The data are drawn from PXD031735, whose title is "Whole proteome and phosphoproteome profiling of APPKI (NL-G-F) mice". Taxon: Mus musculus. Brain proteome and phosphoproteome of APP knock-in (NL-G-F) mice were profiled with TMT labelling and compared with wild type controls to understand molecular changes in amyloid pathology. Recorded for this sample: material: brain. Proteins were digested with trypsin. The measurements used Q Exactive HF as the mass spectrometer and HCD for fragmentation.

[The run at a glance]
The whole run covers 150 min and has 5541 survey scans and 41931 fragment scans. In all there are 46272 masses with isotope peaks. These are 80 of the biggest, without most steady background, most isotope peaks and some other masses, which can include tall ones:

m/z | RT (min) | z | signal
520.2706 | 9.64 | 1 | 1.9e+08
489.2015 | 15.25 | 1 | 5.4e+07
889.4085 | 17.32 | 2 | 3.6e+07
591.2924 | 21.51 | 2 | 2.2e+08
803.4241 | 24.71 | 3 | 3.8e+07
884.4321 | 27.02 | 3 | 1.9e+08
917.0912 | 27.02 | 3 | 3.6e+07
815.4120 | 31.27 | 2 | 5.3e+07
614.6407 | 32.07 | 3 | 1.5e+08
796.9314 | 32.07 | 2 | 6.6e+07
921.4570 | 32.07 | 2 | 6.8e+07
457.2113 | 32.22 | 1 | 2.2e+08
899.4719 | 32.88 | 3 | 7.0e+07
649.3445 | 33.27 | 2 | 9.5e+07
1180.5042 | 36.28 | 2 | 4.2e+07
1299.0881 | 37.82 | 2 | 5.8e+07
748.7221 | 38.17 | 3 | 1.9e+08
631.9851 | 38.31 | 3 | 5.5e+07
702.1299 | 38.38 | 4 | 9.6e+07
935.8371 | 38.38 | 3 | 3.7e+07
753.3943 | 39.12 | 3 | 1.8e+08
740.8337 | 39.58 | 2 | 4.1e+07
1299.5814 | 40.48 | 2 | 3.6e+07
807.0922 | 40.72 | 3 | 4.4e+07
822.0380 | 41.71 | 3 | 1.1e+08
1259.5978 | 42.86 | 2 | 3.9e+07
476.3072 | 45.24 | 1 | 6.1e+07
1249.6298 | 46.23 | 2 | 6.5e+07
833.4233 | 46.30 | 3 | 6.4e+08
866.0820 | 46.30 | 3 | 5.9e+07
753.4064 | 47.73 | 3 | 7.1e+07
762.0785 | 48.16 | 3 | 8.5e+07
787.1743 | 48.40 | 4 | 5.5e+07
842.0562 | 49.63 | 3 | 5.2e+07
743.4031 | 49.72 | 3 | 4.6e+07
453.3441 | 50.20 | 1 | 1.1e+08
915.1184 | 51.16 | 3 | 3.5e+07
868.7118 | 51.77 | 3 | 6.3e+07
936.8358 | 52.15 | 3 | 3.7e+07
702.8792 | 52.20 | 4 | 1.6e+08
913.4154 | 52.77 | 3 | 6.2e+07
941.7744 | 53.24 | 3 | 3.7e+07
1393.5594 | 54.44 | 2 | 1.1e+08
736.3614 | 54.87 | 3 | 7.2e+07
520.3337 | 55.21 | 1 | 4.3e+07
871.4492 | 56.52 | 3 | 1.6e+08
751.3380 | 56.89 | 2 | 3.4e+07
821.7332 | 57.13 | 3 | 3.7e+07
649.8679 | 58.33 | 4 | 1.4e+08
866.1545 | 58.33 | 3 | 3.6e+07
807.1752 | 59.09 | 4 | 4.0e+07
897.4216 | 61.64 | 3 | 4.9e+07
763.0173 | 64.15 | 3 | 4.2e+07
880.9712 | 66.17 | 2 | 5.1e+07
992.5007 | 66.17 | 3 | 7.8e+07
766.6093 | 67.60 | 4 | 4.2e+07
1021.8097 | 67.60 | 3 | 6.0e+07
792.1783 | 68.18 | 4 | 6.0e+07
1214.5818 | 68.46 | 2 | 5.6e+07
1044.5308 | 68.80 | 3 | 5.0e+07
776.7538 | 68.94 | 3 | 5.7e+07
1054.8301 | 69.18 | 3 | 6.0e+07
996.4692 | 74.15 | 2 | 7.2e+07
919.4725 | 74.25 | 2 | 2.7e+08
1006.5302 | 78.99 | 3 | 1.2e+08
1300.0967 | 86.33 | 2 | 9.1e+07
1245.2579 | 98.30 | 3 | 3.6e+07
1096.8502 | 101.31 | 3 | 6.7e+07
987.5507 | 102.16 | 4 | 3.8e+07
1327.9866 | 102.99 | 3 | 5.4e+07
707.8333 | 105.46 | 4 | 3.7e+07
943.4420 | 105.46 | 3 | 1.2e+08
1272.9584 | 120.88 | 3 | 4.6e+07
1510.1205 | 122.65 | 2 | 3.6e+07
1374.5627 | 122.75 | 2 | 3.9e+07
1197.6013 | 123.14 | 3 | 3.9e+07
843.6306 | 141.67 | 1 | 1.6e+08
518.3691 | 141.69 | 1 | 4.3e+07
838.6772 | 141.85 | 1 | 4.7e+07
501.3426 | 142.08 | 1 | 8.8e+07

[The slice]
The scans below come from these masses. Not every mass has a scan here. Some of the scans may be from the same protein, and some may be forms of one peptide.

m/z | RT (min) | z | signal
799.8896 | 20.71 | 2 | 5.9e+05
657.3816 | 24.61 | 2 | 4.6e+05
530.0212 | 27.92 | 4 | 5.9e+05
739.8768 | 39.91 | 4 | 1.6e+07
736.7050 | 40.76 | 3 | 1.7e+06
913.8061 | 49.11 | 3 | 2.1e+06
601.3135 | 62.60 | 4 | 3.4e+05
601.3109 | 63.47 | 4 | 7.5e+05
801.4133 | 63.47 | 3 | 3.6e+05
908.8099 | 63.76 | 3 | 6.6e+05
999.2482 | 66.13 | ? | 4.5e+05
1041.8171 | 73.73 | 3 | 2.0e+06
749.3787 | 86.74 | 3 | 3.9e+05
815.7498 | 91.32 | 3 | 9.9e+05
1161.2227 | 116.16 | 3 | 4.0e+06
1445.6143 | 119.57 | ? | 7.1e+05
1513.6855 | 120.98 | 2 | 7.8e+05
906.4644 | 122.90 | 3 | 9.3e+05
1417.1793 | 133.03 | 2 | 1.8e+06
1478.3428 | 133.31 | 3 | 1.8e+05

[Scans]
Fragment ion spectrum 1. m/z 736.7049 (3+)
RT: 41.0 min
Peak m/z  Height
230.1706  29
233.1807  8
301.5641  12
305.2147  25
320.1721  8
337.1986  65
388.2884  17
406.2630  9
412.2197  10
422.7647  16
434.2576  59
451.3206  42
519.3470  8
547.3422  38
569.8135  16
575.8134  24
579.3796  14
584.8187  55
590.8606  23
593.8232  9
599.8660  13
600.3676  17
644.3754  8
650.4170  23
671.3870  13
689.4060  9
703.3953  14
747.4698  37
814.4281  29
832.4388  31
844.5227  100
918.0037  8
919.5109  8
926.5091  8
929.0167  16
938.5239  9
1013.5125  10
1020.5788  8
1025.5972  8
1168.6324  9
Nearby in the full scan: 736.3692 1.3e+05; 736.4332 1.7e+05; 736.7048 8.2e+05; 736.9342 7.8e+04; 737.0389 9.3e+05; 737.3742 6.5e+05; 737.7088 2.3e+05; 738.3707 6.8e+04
Top hit: (tmtpro)-ELSS(ph)EPRT(ph)PPAQK(tmtpro) [tentative]; (tmtpro)-ELS(ph)SEPRT(ph)PPAQK(tmtpro) [tentative]
Peak identities (first sequence): y1 +K(tmtpro) (451.3206), y2 +Q (579.3796), y3 +A (650.4170), y4 +P (747.4698), y5 +P (844.5227), y5^2+ (422.7647), b1 +(tmtpro)-E (434.2576), b2 +L (547.3422), y8-98^2+ (590.8606), b4-98 (703.3953), b5-98 (832.4388), a1 (406.2630), a2 (519.3470), tag ion (305.2147)

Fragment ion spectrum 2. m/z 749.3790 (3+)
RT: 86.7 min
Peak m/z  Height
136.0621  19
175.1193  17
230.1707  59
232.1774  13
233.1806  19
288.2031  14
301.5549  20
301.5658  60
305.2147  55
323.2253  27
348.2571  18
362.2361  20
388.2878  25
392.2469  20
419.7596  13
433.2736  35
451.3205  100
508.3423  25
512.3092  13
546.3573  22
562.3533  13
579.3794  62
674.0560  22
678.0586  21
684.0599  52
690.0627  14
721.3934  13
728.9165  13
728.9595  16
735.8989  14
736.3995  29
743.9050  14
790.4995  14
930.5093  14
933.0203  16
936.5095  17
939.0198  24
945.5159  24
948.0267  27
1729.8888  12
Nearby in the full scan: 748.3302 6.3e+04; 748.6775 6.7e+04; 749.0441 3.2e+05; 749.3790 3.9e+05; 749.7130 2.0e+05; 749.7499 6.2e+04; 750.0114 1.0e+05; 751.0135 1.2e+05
Top hit: (tmtpro)-GALS(ph)SSLRDLS(ph)DAGK(tmtpro) selected as M+1 [speculative]; (tmtpro)-GALS(ph)S(ph)SLRDLSDAGK(tmtpro) selected as M+1 [speculative]; (tmtpro)-GALSS(ph)SLRDLS(ph)DAGK(tmtpro) selected as M+1 [speculative]; (tmtpro)-GALSS(ph)S(ph)LRDLSDAGK(tmtpro) selected as M+1 [speculative]
Peak identities (first sequence): y1 +K(tmtpro) (451.3205), y2 +G (508.3423), y3 +A (579.3794), b1 +(tmtpro)-G (362.2361), b2 +A (433.2736), b3 +L (546.3573), y3-17 (562.3533), tag ion (305.2147)

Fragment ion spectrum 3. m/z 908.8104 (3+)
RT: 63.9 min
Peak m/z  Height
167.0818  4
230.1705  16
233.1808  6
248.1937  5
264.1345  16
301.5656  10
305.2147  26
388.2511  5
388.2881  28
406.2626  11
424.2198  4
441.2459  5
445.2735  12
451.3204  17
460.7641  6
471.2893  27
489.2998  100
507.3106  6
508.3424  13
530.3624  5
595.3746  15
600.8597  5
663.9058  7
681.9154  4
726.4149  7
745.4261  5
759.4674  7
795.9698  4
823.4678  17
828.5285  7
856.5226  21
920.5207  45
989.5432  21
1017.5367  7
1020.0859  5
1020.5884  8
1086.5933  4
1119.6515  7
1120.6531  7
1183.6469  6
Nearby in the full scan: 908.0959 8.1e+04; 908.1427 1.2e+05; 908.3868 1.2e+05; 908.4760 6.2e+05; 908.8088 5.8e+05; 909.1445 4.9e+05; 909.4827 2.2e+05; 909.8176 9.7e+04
Top hit: (tmtpro)-TT(ph)PPTQK(tmtpro)PPS(ph)PPMSGK(tmtpro) selected as M+1 [tentative]; (tmtpro)-TTPPT(ph)QK(tmtpro)PPS(ph)PPMSGK(tmtpro) selected as M+1 [tentative]
Peak identities (first sequence): y1 +K(tmtpro) (451.3204), y2 +G (508.3424), y3 +S (595.3746), y4 +M (726.4149), y5 +P (823.4678), y6 +P (920.5207), y6^2+ (460.7641), b1 +(tmtpro)-T (406.2626), y7-98 (989.5432), y8-98 (1086.5933), y9-98 (1183.6469), y14-98^2+ (1020.0859), b2-98 (489.2998), int(PPTQ) (424.2198), int(K(tmtpro)P) (530.3624), int(PTQK(tmtpro)) (759.4674), int(PPTQK(tmtpro)) (856.5226), tag ion (305.2147), y14-98^2+ isotope (1020.5884)

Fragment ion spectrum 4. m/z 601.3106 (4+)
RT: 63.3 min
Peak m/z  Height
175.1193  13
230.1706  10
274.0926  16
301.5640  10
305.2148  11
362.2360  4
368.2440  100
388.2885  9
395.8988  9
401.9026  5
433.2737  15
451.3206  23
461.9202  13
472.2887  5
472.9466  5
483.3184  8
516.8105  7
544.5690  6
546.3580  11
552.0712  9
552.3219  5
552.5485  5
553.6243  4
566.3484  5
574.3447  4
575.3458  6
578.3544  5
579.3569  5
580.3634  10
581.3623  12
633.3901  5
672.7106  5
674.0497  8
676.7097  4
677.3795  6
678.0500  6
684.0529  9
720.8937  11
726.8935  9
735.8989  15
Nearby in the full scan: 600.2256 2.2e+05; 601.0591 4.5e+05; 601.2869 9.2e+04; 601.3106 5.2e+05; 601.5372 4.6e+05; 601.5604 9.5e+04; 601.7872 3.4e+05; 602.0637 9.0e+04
Top hit: (tmtpro)-GALSS(ph)SLRDLS(ph)DAGK(tmtpro)R selected as M+1 [speculative]; (tmtpro)-GALSSS(ph)LRDLS(ph)DAGK(tmtpro)R selected as M+1 [speculative]; (tmtpro)-GALSS(ph)S(ph)LRDLSDAGK(tmtpro)R selected as M+1 [speculative]
Peak identities (first sequence): y1 +R (175.1193), y4^2+ +AGK(tmtpro) (368.2440), b1 +(tmtpro)-G (362.2360), b2 +A (433.2737), b3 +L (546.3580), b4 +S (633.3901), y7-98^2+ (516.8105), tag ion (305.2148)

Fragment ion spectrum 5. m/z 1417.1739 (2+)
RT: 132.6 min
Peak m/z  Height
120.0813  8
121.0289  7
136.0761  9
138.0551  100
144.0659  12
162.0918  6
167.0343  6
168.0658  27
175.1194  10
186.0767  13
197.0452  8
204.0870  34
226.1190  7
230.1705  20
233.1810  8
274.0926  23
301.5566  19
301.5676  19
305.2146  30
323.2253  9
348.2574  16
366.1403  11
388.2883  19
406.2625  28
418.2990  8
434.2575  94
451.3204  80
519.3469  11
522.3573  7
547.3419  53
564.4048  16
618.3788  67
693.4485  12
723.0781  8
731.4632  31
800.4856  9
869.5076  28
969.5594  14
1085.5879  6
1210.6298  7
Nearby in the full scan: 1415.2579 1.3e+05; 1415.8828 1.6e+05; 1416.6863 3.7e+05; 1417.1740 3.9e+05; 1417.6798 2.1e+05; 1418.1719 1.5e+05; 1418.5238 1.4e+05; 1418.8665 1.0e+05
Top hit: (tmtpro)-ELALS(ph)S(ph)PEDLTQDFEELK(tmtpro) selected as M+1 [tentative]; (tmtpro)-ELALSS(ph)PEDLT(ph)QDFEELK(tmtpro) selected as M+1 [speculative]; (tmtpro)-ELALS(ph)SPEDLT(ph)QDFEELK(tmtpro) selected as M+1 [speculative]; (tmtpro)-ELALS(ph)SPEDLT(ph)Q(deam)DFEELK(tmtpro) [speculative]
Peak identities (first sequence): y1 +K(tmtpro) (451.3204), y2 +L (564.4048), y3 +E (693.4485), y5 +FE (969.5594), b1 +(tmtpro)-E (434.2575), b2 +L (547.3419), b3 +A (618.3788), b4 +L (731.4632), b5-98 (800.4856), a1 (406.2625), a2 (519.3469), imm. F (120.0813), tag ion (305.2146)

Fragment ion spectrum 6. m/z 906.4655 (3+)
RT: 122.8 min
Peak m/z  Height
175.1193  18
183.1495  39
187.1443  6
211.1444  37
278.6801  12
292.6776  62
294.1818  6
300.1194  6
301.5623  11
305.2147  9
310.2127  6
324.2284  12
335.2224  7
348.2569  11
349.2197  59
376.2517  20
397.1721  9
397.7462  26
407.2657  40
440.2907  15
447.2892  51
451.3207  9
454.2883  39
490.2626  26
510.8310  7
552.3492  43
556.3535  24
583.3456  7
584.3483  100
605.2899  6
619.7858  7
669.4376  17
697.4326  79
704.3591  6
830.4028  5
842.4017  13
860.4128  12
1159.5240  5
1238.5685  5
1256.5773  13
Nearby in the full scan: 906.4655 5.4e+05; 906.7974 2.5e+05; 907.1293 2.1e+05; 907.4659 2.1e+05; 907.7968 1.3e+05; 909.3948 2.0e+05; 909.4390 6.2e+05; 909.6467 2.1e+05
Top hit: (tmtpro)-AAHLPLLTIEPPSDS(ph)SVDLSDR [tentative]; (tmtpro)-AAHLPLLTIEPPSDSS(ph)VDLSDR [tentative]
Peak identities (first sequence): y1 +R (175.1193), y4 +LSD (490.2626), y5 +D (605.2899), y6 +V (704.3591), b1 +(tmtpro)-A (376.2517), b2 +A (447.2892), b3 +H (584.3483), b3^2+ (292.6776), b4 +L (697.4326), b4^2+ (349.2197), b5^2+ +P (397.7462), b6^2+ +L (454.2883), b7^2+ +L (510.8310), y8-98 (860.4128), y11-98 (1159.5240), y12-98 (1256.5773), b8-18^2+ (552.3492), a1 (348.2569), a3 (556.3535), a4 (669.4376), int(LP-28) (183.1495), int(LP) (211.1444), int(PSD) (300.1194), int(LPL) (324.2284), int(PPSD) (397.1721), tag ion (305.2147)

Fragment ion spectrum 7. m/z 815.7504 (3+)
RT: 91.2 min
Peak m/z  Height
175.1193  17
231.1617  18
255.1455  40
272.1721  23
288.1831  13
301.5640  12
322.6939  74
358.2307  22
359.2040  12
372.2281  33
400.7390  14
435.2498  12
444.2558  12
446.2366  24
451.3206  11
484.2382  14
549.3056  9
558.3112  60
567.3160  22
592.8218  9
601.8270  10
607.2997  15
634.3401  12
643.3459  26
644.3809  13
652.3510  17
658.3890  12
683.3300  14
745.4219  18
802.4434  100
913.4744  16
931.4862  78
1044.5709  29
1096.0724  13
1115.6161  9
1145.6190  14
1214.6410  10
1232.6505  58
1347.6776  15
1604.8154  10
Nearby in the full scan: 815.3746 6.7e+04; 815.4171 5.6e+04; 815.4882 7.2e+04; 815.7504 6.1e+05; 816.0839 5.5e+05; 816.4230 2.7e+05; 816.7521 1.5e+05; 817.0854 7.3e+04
Top hit: (tmtpro)-RNS(ph)VGSLDSTIEGSVISSPR [firm]
Peak identities: y1 +R (175.1193), y2 +P (272.1721), y3 +S (359.2040), y4 +S (446.2366), y6 +VI (658.3890), y7 +S (745.4219), y8 +G (802.4434), y9 +E (931.4862), y10 +I (1044.5709), y11 +T (1145.6190), y12 +S (1232.6505), y13 +D (1347.6776), y16 +GSL (1604.8154), b1^2+ +(tmtpro)-R (231.1617), b2^2+ +N (288.1831), b8^2+ (607.2997), y2-17 (255.1455), y9-18 (913.4744), y12-18 (1214.6410), b3-98 (644.3809), b3-98^2+ (322.6939), b4-98^2+ (372.2281), b5-98^2+ (400.7390), b6-98^2+ (444.2558), b6-18^2+ (484.2382), b8-98 (1115.6161), b8-98^2+ (558.3112), b9-98^2+ (601.8270), b10-98^2+ (652.3510)

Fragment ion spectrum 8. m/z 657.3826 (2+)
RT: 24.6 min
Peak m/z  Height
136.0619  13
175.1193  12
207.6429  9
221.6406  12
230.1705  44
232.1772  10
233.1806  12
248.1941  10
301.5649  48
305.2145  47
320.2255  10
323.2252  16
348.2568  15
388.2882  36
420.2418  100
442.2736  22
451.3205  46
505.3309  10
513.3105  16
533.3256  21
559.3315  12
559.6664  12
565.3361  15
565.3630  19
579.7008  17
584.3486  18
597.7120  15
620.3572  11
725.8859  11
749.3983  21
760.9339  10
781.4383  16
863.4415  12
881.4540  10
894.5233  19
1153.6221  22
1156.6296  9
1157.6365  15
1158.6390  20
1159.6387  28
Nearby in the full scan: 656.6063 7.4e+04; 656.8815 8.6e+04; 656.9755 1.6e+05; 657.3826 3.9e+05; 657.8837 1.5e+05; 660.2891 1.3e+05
Top hit: (tmtpro)-DLSDAGK(tmtpro) [good]
Peak identities: y1 +K(tmtpro) (451.3205), y5 (781.4383), y6 +L (894.5233), b1 +(tmtpro)-D (420.2418), b2 +L (533.3256), b3 +S (620.3572), b6 +DAG (863.4415), a2 (505.3309), tag ion (305.2145)

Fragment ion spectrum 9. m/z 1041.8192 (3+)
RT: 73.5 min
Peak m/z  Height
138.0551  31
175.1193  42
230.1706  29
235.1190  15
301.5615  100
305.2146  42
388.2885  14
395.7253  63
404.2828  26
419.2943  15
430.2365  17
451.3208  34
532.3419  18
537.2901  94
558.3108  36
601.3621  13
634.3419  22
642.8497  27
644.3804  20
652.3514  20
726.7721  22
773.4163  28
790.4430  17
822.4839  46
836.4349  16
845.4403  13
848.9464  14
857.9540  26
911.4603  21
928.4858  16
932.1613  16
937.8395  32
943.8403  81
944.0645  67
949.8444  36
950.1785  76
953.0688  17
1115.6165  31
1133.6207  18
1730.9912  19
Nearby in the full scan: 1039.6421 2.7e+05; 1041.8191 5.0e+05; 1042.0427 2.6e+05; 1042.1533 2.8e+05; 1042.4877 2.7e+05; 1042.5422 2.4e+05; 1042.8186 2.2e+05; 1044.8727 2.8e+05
Top hit: (tmtpro)-RNS(ph)VGSLDSTIEGSVIS(ph)S(ph)PRPHQR [speculative]; (tmtpro)-RNS(ph)VGSLDS(ph)TIEGSVISS(ph)PRPHQR [speculative]; (tmtpro)-RNSVGS(ph)LDSTIEGSVIS(ph)S(ph)PRPHQR [speculative]; (tmtpro)-RNS(ph)VGSLDST(ph)IEGSVISS(ph)PRPHQR [speculative]
Peak identities (first sequence): y1 +R (175.1193), y4 +PHQ (537.2901), y6 +PR (790.4430), y6^2+ (395.7253), y6-17 (773.4163), y7-98^2+ (430.2365), b3-98 (644.3804), b8-98 (1115.6165), b8-98^2+ (558.3108), b10-98^2+ (652.3514), b14-98^2+ (845.4403), tag ion (305.2146)

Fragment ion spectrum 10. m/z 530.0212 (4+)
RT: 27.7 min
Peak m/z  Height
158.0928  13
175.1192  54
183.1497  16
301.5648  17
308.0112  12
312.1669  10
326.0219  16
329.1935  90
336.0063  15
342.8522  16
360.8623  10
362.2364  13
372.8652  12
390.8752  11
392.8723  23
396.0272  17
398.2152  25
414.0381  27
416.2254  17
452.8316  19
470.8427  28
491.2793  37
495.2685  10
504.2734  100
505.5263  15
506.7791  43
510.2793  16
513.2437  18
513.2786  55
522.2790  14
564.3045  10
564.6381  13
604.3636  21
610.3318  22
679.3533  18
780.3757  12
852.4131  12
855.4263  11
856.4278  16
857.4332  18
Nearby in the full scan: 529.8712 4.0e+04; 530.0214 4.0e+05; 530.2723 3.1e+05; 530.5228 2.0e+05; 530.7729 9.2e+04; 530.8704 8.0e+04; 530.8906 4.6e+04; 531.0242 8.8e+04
Top hit: (tmtpro)-GELHRDPLGARDS(ph)PGR [firm]
Peak identities: y1 +R (175.1192), y3 +PG (329.1935), b1 +(tmtpro)-G (362.2364), b2 +E (491.2793), b3 +L (604.3636), b6^2+ +HRD (506.7791), y1-17 (158.0928), y3-17 (312.1669), y4-98 (398.2152), y5-98 (513.2437), y10-98^2+ (504.2734), precursor-98^4+ (505.5263), int(LHRD) (522.2790), int(PLGARD) (610.3318)

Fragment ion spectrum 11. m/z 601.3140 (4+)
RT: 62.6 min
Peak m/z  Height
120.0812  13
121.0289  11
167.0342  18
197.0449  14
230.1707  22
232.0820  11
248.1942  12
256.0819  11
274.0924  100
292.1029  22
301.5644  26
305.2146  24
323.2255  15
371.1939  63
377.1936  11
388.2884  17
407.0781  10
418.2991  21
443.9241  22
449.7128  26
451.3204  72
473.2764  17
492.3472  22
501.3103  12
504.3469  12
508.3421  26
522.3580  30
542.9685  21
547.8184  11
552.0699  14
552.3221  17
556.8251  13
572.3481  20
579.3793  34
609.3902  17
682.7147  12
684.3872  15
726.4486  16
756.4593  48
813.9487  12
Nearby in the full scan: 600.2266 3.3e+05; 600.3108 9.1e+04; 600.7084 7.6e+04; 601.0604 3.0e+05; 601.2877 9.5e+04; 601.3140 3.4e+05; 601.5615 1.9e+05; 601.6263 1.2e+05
Top hit: (tmtpro)-RGALSSS(ph)LRDLS(ph)DAGK(tmtpro) selected as M+1 [speculative]; (tmtpro)-RGALS(ph)SSLRDLS(ph)DAGK(tmtpro) selected as M+1 [speculative]; (tmtpro)-RGALSS(ph)SLRDLS(ph)DAGK(tmtpro) selected as M+1 [speculative]; (tmtpro)-RGALS(ph)S(ph)SLRDLSDAGK(tmtpro) selected as M+1 [speculative]
Peak identities (first sequence): y1 +K(tmtpro) (451.3204), y2 +G (508.3421), y3 +A (579.3793), b2-17 (501.3103), b3-17 (572.3481), b7-98^2+ (473.2764), tag ion (305.2146)

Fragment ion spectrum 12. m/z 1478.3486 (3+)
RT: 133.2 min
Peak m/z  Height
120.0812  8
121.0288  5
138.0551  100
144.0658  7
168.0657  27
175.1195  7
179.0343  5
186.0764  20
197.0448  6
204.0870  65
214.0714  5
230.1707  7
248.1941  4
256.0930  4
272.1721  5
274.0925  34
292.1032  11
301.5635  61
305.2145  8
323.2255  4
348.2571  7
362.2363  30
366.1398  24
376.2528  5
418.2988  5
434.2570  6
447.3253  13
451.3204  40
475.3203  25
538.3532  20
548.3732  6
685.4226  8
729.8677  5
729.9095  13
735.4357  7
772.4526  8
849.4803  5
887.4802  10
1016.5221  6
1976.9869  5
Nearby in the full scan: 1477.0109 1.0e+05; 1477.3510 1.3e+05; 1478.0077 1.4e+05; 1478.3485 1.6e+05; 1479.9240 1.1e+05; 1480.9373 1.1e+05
Top hit: [+304.2071]-GLPYGGSC[+58.0055]GGGIDGGGSSVTTSGEFSNDIT[+79.9663]ELEDSFSK[+304.2071] selected as M+2 [speculative]; [+304.2071]-GLPYGGS[+79.9663]C[+58.0055]GGGIDGGGSSVTTSGEFSNDITELEDSFSK[+304.2071] selected as M+2 [speculative]; [+304.2071]-GLPYGGSC[+58.0055]GGGIDGGGSSVTTSGEFS[+79.9663]NDITELEDSFSK[+304.2071] selected as M+2 [speculative]; [+304.2071]-GLPYGGSC[+58.0055]GGGIDGGGS[+79.9663]SVTTSGEFSNDITELEDSFSK[+304.2071] selected as M+2 [speculative]
Peak identities (first sequence): y1 +K[+304.2071] (451.3204), y2 +S (538.3532), y3 +F (685.4226), y4 +S (772.4526), y5 +D (887.4802), y6 +E (1016.5221), b1 +[+304.2071]-G (362.2363), b2 +L (475.3203), b4 +PY (735.4357), b6 +GG (849.4803), a2 (447.3253), imm. F (120.0812), tag ion (305.2145)

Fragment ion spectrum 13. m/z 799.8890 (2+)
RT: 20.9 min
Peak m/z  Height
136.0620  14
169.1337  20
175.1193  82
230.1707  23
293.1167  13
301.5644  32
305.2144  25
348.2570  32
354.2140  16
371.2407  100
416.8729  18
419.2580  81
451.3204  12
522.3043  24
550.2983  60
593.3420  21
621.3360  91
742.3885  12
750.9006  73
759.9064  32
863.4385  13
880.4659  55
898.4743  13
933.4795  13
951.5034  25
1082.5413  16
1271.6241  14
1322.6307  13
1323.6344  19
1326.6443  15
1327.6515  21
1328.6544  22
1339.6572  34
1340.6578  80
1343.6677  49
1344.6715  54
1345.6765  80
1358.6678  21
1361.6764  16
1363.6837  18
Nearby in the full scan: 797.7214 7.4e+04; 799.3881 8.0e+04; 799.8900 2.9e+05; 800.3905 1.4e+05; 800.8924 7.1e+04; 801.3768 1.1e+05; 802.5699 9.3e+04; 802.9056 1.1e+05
Top hit: (tmtpro)-NMAPSQQS(ph)PVR [firm]
Peak identities: y1 +R (175.1193), y3 +PV (371.2407), b1 +(tmtpro)-N (419.2580), b2 +M (550.2983), b3 +A (621.3360), b6 +PSQ (933.4795), y3-17 (354.2140), y8-98 (880.4659), y9-98 (951.5034), y10-98 (1082.5413), a2 (522.3043), a3 (593.3420), precursor-98^2+ (750.9006), tag ion (305.2144)

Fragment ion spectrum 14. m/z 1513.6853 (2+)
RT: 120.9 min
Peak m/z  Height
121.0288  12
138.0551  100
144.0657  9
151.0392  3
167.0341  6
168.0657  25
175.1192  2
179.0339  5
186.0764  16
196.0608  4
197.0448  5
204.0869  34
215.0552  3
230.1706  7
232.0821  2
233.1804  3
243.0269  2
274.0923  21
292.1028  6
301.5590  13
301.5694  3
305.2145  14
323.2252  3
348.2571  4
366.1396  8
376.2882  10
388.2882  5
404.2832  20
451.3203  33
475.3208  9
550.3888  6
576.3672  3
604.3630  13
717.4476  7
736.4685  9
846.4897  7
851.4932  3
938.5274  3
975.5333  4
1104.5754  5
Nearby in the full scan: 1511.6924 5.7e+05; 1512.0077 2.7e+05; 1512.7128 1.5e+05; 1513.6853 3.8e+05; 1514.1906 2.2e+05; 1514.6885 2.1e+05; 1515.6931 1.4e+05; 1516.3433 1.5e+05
Top hit: (tmtpro)-VAELEEEQS(ph)QGSS(ph)SYSDWVK(tmtpro) [speculative]; (tmtpro)-VAELEEEQS(ph)QGSSS(ph)YSDWVK(tmtpro) [speculative]; (tmtpro)-VAELEEEQS(ph)QGS(ph)SSYSDWVK(tmtpro) [speculative]; (tmtpro)-VAELEEEQSQGSS(ph)S(ph)YSDWVK(tmtpro) [speculative]
Peak identities (first sequence): y1 +K(tmtpro) (451.3203), y2 +V (550.3888), y3 +W (736.4685), y4 +D (851.4932), y5 +S (938.5274), b1 +(tmtpro)-V (404.2832), b2 +A (475.3208), b3 +E (604.3630), b4 +L (717.4476), b5 +E (846.4897), b6 +E (975.5333), b7 +E (1104.5754), a1 (376.2882), a3 (576.3672), tag ion (305.2145)

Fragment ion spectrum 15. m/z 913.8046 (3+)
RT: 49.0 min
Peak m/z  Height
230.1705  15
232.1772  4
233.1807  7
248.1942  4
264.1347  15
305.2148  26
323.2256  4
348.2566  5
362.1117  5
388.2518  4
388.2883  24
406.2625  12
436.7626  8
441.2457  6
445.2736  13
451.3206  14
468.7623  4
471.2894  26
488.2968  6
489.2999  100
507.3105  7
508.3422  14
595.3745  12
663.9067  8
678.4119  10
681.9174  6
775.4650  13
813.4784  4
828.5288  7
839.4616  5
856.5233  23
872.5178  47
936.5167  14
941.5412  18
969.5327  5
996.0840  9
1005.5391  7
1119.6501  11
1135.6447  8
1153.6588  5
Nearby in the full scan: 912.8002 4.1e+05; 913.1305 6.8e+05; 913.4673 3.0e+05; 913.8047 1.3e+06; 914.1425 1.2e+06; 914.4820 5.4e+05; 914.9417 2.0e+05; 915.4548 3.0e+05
Top hit: (tmtpro)-TTPPT(ph)QK(tmtpro)PPS(ph)PPM(ox)SGK(tmtpro) [fair]; (tmtpro)-TT(ph)PPTQK(tmtpro)PPS(ph)PPM(ox)SGK(tmtpro) [speculative]
Peak identities (first sequence): y1 +K(tmtpro) (451.3206), y2 +G (508.3422), y3 +S (595.3745), y5 +PM(ox) (839.4616), y6 +P (936.5167), y6^2+ (468.7623), b1 +(tmtpro)-T (406.2625), b2 +T (507.3105), y4-64 (678.4119), y5-64 (775.4650), y6-64 (872.5178), y6-64^2+ (436.7626), y7-98 (1005.5391), b2-18 (489.2999), int(PPS(ph)) (362.1117), tag ion (305.2148)

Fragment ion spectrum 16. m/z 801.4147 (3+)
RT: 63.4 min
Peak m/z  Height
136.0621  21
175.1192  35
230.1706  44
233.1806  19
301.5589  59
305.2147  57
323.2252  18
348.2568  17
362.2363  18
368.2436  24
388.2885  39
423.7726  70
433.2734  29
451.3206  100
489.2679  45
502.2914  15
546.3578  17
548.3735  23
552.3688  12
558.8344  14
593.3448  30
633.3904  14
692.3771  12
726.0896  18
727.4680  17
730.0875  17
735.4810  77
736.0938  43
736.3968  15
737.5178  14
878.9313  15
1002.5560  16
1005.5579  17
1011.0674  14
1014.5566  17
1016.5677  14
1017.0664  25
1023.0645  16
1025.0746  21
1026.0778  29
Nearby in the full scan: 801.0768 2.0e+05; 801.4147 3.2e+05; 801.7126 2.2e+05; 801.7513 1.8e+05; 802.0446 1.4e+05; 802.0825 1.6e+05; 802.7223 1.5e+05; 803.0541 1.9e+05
Top hit: (tmtpro)-GALSS(ph)SLRDLS(ph)DAGK(tmtpro)R selected as M+1 [speculative]; (tmtpro)-GALSS(ph)S(ph)LRDLSDAGK(tmtpro)R selected as M+1 [speculative]; (tmtpro)-GALSSS(ph)LRDLS(ph)DAGK(tmtpro)R selected as M+1 [speculative]
Peak identities (first sequence): y1 +R (175.1192), y4 +AGK(tmtpro) (735.4810), y4^2+ (368.2436), b1 +(tmtpro)-G (362.2363), b2 +A (433.2734), b3 +L (546.3578), b4 +S (633.3904), tag ion (305.2147)

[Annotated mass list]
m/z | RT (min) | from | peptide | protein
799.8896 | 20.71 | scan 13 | (tmtpro)-NMAPSQQS(ph)PVR | Abi2
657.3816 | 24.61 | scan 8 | (tmtpro)-DLSDAGK(tmtpro) | Iqsec2
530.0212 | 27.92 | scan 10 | (tmtpro)-GELHRDPLGARDS(ph)PGR | Iqsec2
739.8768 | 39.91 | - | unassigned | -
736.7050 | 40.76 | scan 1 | (tmtpro)-ELSS(ph)EPRT(ph)PPAQK(tmtpro) (site uncertain) | Map1a
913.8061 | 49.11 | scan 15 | (tmtpro)-TTPPT(ph)QK(tmtpro)PPS(ph)PPM(ox)SGK(tmtpro) (site uncertain) | Abi2
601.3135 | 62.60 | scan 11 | (tmtpro)-RGALSSS(ph)LRDLS(ph)DAGK(tmtpro) selected as M+1 (only a guess) | Iqsec2, if the peptide is right
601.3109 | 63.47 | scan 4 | (tmtpro)-GALSS(ph)SLRDLS(ph)DAGK(tmtpro)R selected as M+1 (only a guess) | Iqsec2, if the peptide is right
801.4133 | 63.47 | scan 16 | (tmtpro)-GALSS(ph)SLRDLS(ph)DAGK(tmtpro)R selected as M+1 (only a guess) | Iqsec2, if the peptide is right
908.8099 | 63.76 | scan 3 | (tmtpro)-TT(ph)PPTQK(tmtpro)PPS(ph)PPMSGK(tmtpro) selected as M+1 (site uncertain) | Abi2
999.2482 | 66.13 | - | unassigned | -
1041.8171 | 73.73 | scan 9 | (tmtpro)-RNS(ph)VGSLDSTIEGSVIS(ph)S(ph)PRPHQR (only a guess) | Iqsec2, if the peptide is right
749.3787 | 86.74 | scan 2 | (tmtpro)-GALS(ph)SSLRDLS(ph)DAGK(tmtpro) selected as M+1 (only a guess) | Iqsec2, if the peptide is right
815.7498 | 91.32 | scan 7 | (tmtpro)-RNS(ph)VGSLDSTIEGSVISSPR | Iqsec2
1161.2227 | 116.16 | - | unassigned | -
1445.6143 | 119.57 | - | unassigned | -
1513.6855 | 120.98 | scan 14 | (tmtpro)-VAELEEEQS(ph)QGSS(ph)SYSDWVK(tmtpro) (only a guess) | Map1a, if the peptide is right
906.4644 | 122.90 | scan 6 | (tmtpro)-AAHLPLLTIEPPSDS(ph)SVDLSDR (site uncertain) | Iqsec2
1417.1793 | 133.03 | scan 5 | (tmtpro)-ELALS(ph)S(ph)PEDLTQDFEELK(tmtpro) selected as M+1 (modification uncertain) | Map1a
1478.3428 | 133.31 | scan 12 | [+304.2071]-GLPYGGSC[+58.0055]GGGIDGGGSSVTTSGEFSNDIT[+79.9663]ELEDSFSK[+304.2071] selected as M+2 (only a guess) | Iqsec2, if the peptide is right

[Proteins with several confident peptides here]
- Scans 1 and 5: 2 peptides of Microtubule-associated protein 1A (Map1a, Q9QYR6). These scans cover residues 497-509 and 522-539 of its 2776 residues. Scan 14 may belong here too.
- Scans 3, 13 and 15: 2 peptides of Abl interactor 2 (Abi2, P62484). These scans cover residues 168-183 and 214-224 of its 446 residues.
- Scans 6, 7, 8 and 10: 4 peptides of IQ motif and SEC7 domain-containing protein 2 (Iqsec2, Q5DU25). These scans cover residues 70-85, 578-599, 1136-1142 and 1146-1165 of its 1478 residues. Scans 2, 4, 9, 11, 12 and 16 may belong here too.